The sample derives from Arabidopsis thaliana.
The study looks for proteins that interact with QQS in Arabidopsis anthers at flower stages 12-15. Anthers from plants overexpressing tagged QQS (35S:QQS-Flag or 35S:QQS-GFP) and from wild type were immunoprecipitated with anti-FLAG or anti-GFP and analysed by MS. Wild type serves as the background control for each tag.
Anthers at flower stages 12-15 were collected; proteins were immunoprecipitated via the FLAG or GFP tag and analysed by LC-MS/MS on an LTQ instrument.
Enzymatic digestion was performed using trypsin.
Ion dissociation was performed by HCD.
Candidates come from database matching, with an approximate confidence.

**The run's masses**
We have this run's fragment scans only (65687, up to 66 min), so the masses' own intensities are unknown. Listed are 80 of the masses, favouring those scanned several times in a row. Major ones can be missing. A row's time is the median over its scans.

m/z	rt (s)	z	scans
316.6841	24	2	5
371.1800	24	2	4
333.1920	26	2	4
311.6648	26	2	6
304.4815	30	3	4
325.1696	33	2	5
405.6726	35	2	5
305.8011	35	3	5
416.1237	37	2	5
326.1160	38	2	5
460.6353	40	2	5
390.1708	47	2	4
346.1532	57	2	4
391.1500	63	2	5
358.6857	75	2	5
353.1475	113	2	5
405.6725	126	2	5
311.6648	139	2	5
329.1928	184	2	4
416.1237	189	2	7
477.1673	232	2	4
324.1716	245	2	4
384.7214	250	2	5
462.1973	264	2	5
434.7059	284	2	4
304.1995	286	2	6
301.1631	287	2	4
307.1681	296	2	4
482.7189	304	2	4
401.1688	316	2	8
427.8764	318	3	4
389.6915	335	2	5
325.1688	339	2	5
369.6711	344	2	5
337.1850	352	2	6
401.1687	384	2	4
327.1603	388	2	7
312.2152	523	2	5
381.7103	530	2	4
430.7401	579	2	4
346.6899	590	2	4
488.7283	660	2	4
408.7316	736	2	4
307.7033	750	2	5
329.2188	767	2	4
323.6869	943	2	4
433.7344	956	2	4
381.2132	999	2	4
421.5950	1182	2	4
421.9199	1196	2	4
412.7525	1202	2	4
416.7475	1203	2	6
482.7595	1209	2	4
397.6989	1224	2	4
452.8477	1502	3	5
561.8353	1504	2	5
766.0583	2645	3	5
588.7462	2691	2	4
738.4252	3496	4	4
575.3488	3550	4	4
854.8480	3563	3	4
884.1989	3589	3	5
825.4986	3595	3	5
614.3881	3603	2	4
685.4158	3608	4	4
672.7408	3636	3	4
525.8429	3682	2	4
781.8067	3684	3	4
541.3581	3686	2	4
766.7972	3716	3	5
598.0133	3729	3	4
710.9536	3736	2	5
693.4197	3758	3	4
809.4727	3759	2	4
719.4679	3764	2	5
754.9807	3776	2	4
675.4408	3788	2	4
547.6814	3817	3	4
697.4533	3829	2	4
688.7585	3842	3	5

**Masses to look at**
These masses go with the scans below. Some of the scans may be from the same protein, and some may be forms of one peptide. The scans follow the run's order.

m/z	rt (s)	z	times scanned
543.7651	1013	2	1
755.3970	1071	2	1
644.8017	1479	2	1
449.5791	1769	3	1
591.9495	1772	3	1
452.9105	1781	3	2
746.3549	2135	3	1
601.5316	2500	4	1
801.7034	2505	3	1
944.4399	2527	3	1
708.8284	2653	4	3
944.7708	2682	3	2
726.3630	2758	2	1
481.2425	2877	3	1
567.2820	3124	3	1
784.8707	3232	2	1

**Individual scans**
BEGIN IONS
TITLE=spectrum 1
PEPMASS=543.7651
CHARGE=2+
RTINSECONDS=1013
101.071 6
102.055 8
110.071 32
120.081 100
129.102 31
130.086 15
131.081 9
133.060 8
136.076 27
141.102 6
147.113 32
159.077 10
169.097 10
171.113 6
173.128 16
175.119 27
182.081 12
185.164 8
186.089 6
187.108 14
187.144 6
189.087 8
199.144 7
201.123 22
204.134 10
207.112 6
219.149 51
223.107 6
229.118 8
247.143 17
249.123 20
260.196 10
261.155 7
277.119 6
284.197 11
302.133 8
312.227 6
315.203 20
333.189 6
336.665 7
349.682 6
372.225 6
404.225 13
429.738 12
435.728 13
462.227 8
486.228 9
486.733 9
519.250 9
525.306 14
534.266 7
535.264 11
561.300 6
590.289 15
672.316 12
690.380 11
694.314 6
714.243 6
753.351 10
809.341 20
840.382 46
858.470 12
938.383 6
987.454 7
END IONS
Labelled peaks:
175.12	y1
404.23	y3
519.25	y4
590.29	y5
753.35	y6
840.38	y7
987.45	y8
247.14	b2
219.15	a2
101.07	imm Q
120.08	imm F
136.08	imm Y
Top hit: VFSYADTQR - firm, 99%

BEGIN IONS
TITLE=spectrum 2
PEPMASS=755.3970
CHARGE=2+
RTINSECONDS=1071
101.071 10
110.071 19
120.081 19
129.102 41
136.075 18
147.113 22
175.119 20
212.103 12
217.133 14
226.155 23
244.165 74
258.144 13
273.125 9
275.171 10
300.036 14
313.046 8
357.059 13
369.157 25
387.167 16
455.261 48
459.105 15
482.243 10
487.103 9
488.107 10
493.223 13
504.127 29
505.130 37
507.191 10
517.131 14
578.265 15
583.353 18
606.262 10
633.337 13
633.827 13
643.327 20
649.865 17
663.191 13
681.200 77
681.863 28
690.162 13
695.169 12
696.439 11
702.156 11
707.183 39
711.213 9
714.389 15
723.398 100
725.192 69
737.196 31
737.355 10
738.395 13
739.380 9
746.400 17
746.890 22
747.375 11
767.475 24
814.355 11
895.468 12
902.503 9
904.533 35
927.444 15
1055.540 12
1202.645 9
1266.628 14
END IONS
Labelled peaks:
147.11	y1
244.17	y2
455.26	y4
583.35	y5
696.44	y6
767.48	y7
904.53	y8
633.34	y11^2
681.86	y12^2
507.19	b4
606.26	b5
814.36	b7
927.44	b8
1055.54	b9
1266.63	b11
129.10	y1-18
226.16	y2-18
649.87	y12-64^2
217.13	a2
578.27	a5
723.40	prec-64^2
746.89	prec-17^2
110.07	imm H
120.08	imm F
Top hit: FPDM(+15.99)VHALKPNPK - firm, 99%

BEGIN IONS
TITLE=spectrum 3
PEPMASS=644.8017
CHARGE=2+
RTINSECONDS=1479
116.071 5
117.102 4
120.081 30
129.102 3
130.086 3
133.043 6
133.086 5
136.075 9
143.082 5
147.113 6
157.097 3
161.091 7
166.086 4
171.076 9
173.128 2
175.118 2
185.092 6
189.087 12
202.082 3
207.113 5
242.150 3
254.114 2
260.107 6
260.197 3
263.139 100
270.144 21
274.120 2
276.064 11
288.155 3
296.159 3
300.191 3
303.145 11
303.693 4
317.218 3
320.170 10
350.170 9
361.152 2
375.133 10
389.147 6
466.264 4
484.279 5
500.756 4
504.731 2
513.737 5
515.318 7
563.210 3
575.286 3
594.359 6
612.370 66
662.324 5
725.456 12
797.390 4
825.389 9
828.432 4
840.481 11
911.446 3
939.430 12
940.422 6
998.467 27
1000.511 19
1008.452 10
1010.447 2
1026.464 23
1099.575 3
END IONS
Labelled peaks:
166.09	y1
263.14	y2
350.17	y3
320.17	b2
662.32	b6
825.39	b7
939.43	b8
1026.46	b9
513.74	b9^2
303.15	b2-17
1008.45	b9-18
504.73	b9-18^2
797.39	a7
998.47	a9
157.10	int. SP-28
185.09	int. SP
202.08	int. NS
120.08	imm F
136.08	imm Y
Top hit: YRPASSYNSPF - firm, 99%

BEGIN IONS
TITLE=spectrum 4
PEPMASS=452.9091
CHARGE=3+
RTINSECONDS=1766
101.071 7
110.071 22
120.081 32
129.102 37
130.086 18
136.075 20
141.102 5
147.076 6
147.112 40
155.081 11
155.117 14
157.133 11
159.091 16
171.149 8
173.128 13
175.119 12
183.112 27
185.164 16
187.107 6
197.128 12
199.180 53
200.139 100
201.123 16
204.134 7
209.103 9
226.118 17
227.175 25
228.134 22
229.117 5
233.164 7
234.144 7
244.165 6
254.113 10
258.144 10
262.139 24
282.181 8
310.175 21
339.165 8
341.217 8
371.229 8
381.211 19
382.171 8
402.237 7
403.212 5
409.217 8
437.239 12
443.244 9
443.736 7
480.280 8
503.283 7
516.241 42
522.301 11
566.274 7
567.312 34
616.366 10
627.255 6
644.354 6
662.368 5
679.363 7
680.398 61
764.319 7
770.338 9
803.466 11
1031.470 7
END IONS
Labelled peaks:
147.11	y1
262.14	y2
627.26	y5
764.32	y6
1031.47	y9
516.24	y9^2
227.18	b2
129.10	y1-18
130.09	y1-17
199.18	a2
110.07	imm H
136.08	imm Y
Top hit: IIVPGIHYSDDK - firm, 99%

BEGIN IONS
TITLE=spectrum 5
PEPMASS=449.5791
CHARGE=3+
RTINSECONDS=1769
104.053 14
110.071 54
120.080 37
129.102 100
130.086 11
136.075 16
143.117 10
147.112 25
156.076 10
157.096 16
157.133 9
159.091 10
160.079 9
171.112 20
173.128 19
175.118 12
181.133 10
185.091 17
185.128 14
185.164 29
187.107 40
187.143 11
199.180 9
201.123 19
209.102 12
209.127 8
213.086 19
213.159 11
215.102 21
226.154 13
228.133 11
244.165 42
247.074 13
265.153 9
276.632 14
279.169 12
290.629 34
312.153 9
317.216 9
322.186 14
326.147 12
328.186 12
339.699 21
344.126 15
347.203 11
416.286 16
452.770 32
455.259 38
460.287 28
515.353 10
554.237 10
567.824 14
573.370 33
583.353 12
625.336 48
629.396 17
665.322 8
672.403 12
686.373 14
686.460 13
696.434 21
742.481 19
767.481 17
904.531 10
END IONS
Relative to scan 2, this peptide measures about 163.06 Da lighter. Shared peaks include scan 2's y1, y2, y4, y5, y6, y7 and y8. Moved by the same mass: that scan's b4 to 344.13 (b3 here).
Labelled peaks:
147.11	y1
244.17	y2
455.26	y4
228.13	y4^2
583.35	y5
696.43	y6
767.48	y7
904.53	y8
452.77	y8^2
567.82	y10^2
625.34	y11^2
213.09	b2
344.13	b3
290.63	b5^2
326.15	b6^2
129.10	y1-18
130.09	y1-17
226.15	y2-18
185.09	a2
322.19	int. HAL
104.05	imm M
110.07	imm H
Top hit: PDMVHALKPNPK - firm, 99%

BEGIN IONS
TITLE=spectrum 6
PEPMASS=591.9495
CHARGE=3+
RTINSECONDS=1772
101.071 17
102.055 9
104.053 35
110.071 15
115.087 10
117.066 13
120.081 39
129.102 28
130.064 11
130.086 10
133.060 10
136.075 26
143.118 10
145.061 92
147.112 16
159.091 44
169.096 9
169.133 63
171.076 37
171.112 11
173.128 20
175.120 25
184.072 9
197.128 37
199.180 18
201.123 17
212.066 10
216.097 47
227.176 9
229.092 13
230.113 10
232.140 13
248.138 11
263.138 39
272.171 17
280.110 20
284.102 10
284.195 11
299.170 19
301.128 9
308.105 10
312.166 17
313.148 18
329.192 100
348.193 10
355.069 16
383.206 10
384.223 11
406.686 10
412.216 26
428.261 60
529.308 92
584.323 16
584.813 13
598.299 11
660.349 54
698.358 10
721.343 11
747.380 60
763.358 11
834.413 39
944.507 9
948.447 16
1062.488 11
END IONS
Labelled peaks:
175.12	y1
272.17	y2
329.19	y3
428.26	y4
529.31	y5
660.35	y6
747.38	y7
834.41	y8
948.45	y9
1062.49	y10
145.06	b2
216.10	b3
313.15	b4
412.22	b5
598.30	b6
312.17	y3-17
117.07	a2
384.22	a5
169.10	int. AP
169.13	int. PV-28
173.13	int. TV-28
197.13	int. PV
201.12	int. TV
229.09	int. NN
301.13	int. WN
383.21	int. PVW
104.05	imm M
159.09	imm W
Top hit: SGAPVWNNNSSMTVGPR - firm, 99%

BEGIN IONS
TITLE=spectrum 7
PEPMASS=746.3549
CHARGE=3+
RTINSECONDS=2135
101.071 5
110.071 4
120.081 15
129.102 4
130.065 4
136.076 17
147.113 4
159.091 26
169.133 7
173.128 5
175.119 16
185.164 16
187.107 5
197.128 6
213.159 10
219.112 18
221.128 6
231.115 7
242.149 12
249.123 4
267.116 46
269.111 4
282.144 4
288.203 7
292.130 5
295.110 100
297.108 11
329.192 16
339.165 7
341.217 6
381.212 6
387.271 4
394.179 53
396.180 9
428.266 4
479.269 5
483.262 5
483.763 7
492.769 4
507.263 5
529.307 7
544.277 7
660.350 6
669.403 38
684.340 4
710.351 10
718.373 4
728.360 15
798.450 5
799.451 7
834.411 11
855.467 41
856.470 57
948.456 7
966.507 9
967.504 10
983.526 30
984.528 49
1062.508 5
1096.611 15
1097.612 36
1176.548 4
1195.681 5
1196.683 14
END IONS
Compared with scan 6, the neutral mass is about 463.22 Da heavier. The peaks in common include scan 6's y1, y3, y4, y5, y6, y8, y9 and y10.
Labelled peaks:
175.12	y1
329.19	y3
428.27	y4
529.31	y5
660.35	y6
834.41	y8
948.46	y9
1062.51	y10
1176.55	y11
249.12	b2
231.12	b2-18
221.13	a2
120.08	imm F
159.09	imm W
Top hit: FTTNSGAPVWNNNSSMTVGPR - good, 95%

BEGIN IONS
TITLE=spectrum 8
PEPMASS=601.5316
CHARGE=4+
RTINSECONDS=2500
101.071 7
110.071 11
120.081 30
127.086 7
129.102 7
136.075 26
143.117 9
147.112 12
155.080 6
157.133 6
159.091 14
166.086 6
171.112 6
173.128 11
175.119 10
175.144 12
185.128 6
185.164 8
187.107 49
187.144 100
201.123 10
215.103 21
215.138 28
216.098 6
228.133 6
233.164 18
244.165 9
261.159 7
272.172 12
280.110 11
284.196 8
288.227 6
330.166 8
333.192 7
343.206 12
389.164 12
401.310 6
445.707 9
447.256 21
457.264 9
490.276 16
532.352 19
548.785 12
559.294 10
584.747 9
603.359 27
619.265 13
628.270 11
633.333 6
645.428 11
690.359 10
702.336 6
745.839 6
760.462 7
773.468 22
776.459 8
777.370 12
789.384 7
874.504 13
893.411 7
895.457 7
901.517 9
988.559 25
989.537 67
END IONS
Labelled peaks:
147.11	y1
333.19	y2
559.29	y4
893.41	y7
389.16	b7^2
445.71	b8^2
584.75	b10^2
628.27	b11^2
129.10	y1-18
619.27	b11-18^2
101.07	imm Q
110.07	imm H
136.08	imm Y
159.09	imm W
Top hit: HSHATQDLYDSIAAGNYPEWK - good, 90%

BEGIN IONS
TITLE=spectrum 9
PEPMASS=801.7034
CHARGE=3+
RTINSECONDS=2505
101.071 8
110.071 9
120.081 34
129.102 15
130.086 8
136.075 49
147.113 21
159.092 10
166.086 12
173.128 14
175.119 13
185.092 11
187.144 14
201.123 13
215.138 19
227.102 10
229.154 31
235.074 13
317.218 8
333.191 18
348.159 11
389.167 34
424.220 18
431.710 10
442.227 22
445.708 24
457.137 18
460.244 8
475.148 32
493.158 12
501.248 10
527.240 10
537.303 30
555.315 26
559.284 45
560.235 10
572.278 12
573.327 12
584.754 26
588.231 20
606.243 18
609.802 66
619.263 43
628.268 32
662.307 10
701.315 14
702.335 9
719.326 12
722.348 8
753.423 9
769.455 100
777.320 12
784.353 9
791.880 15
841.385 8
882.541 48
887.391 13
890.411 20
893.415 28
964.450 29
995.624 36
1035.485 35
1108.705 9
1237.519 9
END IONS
The same neutral mass as scan 8, at another charge and at about the same time. The peaks in common include scan 8's b7^2, b8^2, b10^2, b11^2, y1, y2, y4 and y7.
Labelled peaks:
147.11	y1
333.19	y2
559.28	y4
722.35	y5
893.42	y7
964.45	y8
1035.49	y9
662.31	b6
777.32	b7
389.17	b7^2
890.41	b8
445.71	b8^2
527.24	b9^2
584.75	b10^2
628.27	b11^2
784.35	b15^2
841.39	b16^2
129.10	y1-18
130.09	y1-17
1237.52	b11-18
619.26	b11-18^2
173.13	int. SI-28
201.12	int. SI
227.10	int. PE
101.07	imm Q
110.07	imm H
136.08	imm Y
159.09	imm W
Top hit: HSHATQDLYDSIAAGNYPEWK - firm, 99%

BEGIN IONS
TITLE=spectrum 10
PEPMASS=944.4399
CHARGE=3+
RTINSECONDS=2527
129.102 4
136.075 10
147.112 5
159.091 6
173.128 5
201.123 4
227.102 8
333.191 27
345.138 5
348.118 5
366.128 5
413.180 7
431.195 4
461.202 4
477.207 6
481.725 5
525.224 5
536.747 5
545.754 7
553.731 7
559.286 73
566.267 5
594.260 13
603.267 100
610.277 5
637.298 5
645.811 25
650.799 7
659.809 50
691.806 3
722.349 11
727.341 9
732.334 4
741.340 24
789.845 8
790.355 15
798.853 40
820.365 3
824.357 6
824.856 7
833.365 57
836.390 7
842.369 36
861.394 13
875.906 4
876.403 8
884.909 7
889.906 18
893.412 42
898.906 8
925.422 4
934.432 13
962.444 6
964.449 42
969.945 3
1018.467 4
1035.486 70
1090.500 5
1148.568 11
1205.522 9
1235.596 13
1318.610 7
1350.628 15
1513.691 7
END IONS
Compared with scan 8, the neutral mass is about 428.20 Da heavier. The peaks in common include that scan's y1, y2, y4 and y7. Shifted by that mass, divided by the ion's charge: that scan's b7^2 to 603.27 (b12^2 here), b8^2 to 659.81 (b13^2 here), b10^2 to 798.85 (b15^2 here), b11^2 to 842.37 (b16^2 here).
Labelled peaks:
147.11	y1
333.19	y2
559.29	y4
722.35	y5
836.39	y6
893.41	y7
964.45	y8
1035.49	y9
1148.57	y10
1235.60	y11
1350.63	y12
1513.69	y13
566.27	b6
790.36	b8
861.39	b9
962.44	b10
481.73	b10^2
1090.50	b11
545.75	b11^2
1205.52	b12
603.27	b12^2
1318.61	b13
659.81	b13^2
741.34	b14^2
798.85	b15^2
842.37	b16^2
898.91	b17^2
934.43	b18^2
969.95	b19^2
1018.47	y9-17
536.75	b11-18^2
594.26	b12-18^2
650.80	b13-18^2
732.33	b14-18^2
789.85	b15-18^2
833.37	b16-18^2
889.91	b17-18^2
925.42	b18-18^2
129.10	a2
173.13	int. SI-28
201.12	int. SI
227.10	int. PE
345.14	int. TQD
348.12	int. YDS-18
366.13	int. YDS
413.18	int. PEW
136.08	imm Y
159.09	imm W
Top hit: VGGTNHSHATQDLYDSIAAGNYPEWK - firm, 99%

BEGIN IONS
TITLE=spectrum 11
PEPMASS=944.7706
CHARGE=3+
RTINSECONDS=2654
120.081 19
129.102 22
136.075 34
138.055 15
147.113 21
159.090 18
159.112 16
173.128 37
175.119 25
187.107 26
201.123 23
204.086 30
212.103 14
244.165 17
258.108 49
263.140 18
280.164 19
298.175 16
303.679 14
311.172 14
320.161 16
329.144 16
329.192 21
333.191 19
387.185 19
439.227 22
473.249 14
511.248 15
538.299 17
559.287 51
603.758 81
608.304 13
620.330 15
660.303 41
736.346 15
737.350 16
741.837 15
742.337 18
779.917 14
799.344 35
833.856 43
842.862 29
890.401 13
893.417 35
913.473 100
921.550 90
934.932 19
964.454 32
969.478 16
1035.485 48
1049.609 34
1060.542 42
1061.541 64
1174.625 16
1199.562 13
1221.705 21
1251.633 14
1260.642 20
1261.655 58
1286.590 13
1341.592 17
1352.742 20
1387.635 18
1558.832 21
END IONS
Against scan 10, the neutral mass is about 0.99 Da heavier. Shared peaks include scan 10's y1, y2, y4, y7, y8 and y9. Moved by the same mass, divided by the ion's charge: that scan's b12^2 to 603.76, b13^2 to 660.30, b14^2 to 741.84, b15^2 to 799.34, b16^2 to 842.86.
Labelled peaks:
147.11	y1
333.19	y2
559.29	y4
893.42	y7
964.45	y8
1035.49	y9
603.76	b12^2
660.30	b13^2
741.84	b14^2
799.34	b15^2
842.86	b16^2
934.93	b18^2
833.86	b16-18^2
890.40	b17-18^2
129.10	a2
387.19	int. DSIA
136.08	imm Y
159.09	imm W
742.34	b14^2 M+1
Top hit: VGGTN(+0.98)HSHATQDLYDSIAAGNYPEWK - fair, 70%; alternatively VGGTNHSHATQ(+0.98)DLYDSIAAGNYPEWK - speculative, 5%
The site of the modification is ambiguous.

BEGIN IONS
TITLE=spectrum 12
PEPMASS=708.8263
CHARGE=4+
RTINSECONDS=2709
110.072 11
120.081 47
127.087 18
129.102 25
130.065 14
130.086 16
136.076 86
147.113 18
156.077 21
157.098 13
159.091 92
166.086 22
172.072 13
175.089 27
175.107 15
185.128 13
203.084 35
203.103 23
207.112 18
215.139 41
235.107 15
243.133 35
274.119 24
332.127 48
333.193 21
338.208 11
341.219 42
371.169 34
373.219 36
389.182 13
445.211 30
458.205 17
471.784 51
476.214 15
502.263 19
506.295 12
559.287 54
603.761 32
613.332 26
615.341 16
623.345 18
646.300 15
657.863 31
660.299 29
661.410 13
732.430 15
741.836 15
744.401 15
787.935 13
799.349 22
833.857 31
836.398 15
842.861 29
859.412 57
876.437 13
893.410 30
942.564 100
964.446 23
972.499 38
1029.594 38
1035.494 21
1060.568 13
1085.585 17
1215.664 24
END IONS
Against scan 10, this peptide measures about 0.98 Da heavier. The peaks in common include that scan's y1, y2, y4, y6, y7, y8 and y9. Shifted by that mass, divided by the ion's charge: scan 10's b12^2 to 603.76, b13^2 to 660.30, b14^2 to 741.84, b15^2 to 799.35, b16^2 to 842.86.
Labelled peaks:
147.11	y1
333.19	y2
559.29	y4
836.40	y6
893.41	y7
964.45	y8
1035.49	y9
157.10	b2
603.76	b12^2
660.30	b13^2
741.84	b14^2
799.35	b15^2
842.86	b16^2
130.09	y1-17
445.21	y3-17
833.86	b16-18^2
129.10	a2
110.07	imm H
136.08	imm Y
159.09	imm W
Top hit: VGGTN(+0.98)HSHATQDLYDSIAAGNYPEWK - fair, 80%; alternatively VGGTNHSHATQ(+0.98)DLYDSIAAGNYPEWK - speculative, 5%
The site of the modification is ambiguous.

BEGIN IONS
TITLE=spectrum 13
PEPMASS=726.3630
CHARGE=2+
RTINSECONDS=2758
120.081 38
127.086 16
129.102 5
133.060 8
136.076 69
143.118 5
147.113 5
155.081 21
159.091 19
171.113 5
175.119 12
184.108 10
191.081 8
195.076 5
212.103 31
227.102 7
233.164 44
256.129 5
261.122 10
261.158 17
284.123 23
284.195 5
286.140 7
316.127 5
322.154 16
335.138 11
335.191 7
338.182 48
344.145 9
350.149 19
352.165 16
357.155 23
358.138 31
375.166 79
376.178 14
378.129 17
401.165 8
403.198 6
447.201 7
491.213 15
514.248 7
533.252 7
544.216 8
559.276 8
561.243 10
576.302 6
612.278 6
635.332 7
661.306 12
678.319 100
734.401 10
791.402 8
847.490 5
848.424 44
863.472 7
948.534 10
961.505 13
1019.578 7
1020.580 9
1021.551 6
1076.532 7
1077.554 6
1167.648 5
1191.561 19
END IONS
Labelled peaks:
175.12	y1
338.18	y2
678.32	y5
791.40	y6
848.42	y7
961.51	y8
1076.53	y9
1191.56	y10
261.16	b2
491.21	b4
233.16	a2
143.12	int. IG-28
171.11	int. IG
284.20	int. IGI
286.14	int. DIG
344.15	int. DDI
378.13	int. FDD
401.17	int. DDIG
120.08	imm F
136.08	imm Y
Top hit: LFDDIGIPQDYR - tentative, 50%; alternatively LFDDLGIPQDYR - tentative, 50%
The I/L forms fit the peaks equally well.

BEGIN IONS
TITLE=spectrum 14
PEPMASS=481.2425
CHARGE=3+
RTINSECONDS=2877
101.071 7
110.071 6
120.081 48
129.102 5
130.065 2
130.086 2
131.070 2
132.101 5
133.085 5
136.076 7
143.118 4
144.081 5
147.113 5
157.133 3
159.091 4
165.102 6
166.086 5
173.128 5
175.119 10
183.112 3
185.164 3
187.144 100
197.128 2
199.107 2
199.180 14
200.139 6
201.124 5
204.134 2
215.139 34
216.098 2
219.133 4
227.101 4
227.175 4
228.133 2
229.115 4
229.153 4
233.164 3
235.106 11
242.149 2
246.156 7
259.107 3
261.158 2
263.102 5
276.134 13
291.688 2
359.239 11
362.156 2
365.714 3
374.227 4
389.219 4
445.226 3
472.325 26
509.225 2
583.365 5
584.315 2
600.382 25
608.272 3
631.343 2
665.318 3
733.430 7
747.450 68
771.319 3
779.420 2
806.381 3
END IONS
Labelled peaks:
132.10	y1
219.13	y2
445.23	y4
806.38	y7
608.27	y10^2
227.18	b2
201.12	y2-18
199.18	a2
110.07	imm H
120.08	imm F
Top hit: ILDFFSHHPESL - tentative, 60%

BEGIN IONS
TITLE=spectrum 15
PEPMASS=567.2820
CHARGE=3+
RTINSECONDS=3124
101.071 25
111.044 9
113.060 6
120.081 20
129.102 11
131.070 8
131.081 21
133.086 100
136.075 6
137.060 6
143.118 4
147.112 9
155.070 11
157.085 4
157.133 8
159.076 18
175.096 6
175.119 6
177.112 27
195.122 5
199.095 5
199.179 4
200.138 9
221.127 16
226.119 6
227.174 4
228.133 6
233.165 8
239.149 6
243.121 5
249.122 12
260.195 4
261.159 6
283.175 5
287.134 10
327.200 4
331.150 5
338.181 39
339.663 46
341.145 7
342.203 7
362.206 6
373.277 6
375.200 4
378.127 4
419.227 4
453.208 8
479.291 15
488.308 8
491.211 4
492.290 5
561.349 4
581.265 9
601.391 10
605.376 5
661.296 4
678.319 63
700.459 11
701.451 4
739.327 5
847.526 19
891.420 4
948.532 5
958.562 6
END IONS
Labelled peaks:
175.12	y1
338.18	y2
453.21	y3
581.27	y4
678.32	y5
339.66	y5^2
249.12	b2
362.21	b3
739.33	b6
661.30	y5-17
331.15	y5-17^2
891.42	b8-18
221.13	a2
341.15	int. PQD
378.13	int. FDD
491.21	int. LFDD
101.07	imm Q
120.08	imm F
136.08	imm Y
Top hit: TFLFDDIGIPQDYR - firm, 99%

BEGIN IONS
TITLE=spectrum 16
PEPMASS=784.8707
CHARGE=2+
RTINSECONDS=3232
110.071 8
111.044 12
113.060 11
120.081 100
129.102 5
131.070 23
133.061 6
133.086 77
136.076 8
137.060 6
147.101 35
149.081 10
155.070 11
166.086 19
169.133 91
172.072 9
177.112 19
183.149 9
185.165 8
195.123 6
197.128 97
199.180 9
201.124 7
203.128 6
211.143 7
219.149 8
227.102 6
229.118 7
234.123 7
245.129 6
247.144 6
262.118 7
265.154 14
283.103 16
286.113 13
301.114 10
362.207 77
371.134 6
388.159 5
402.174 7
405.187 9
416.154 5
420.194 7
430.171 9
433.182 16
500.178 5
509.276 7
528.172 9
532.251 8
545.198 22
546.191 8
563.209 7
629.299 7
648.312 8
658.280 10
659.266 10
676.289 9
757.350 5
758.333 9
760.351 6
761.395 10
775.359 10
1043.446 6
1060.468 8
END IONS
Labelled peaks:
166.09	y1
265.15	y2
362.21	y3
509.28	y4
301.11	b3
563.21	b5
676.29	b6
775.36	b7
1060.47	b10
247.14	y2-18
283.10	b3-18
430.17	b4-18
545.20	b5-18
658.28	b6-18
659.27	b6-17
757.35	b7-18
758.33	b7-17
1043.45	b10-17
286.11	int. GNN
433.18	int. GNNF
120.08	imm F
Top hit: EGNFDLVGNNFPVF - firm, 99%

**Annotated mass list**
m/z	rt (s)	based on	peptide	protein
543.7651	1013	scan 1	VFSYADTQR	CAT2
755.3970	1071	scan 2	FPDM(+15.99)VHALKPNPK	CAT2 (or a close relative)
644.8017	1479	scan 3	YRPASSYNSPF	CAT2
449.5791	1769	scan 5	PDMVHALKPNPK	CAT2 (or a close relative)
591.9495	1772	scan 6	SGAPVWNNNSSMTVGPR	CAT2
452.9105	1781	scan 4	IIVPGIHYSDDK	CAT2
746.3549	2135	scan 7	FTTNSGAPVWNNNSSMTVGPR	CAT2
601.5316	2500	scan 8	HSHATQDLYDSIAAGNYPEWK	CAT2
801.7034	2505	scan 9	HSHATQDLYDSIAAGNYPEWK	CAT2
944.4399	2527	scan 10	VGGTNHSHATQDLYDSIAAGNYPEWK	CAT2
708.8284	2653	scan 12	VGGTN(+0.98)HSHATQDLYDSIAAGNYPEWK (site uncertain)	CAT2
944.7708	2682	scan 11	VGGTN(+0.98)HSHATQDLYDSIAAGNYPEWK (uncertain)	CAT2, if the peptide is right
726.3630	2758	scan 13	LFDDIGIPQDYR (I or L uncertain)	CAT2 (or a close relative)
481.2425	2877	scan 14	ILDFFSHHPESL (uncertain)	CAT2 (or a close relative), if the peptide is right
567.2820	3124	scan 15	TFLFDDIGIPQDYR	CAT2
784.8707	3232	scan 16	EGNFDLVGNNFPVF	CAT2 (or a close relative)

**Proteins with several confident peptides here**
- Scans 1, 2, 3, 4, 5, 6, 7, 8, 9, 10, 12, 13, 15 and 16: 12 peptides of Catalase-2 (CAT2, P25819). These scans cover residues 6-37, 130-143, 151-163, 187-200, 243-268, 328-339 and 345-353 of its 492 residues. 4 of the peptides could also come from a close relative. Scans 11 and 14 may belong here too.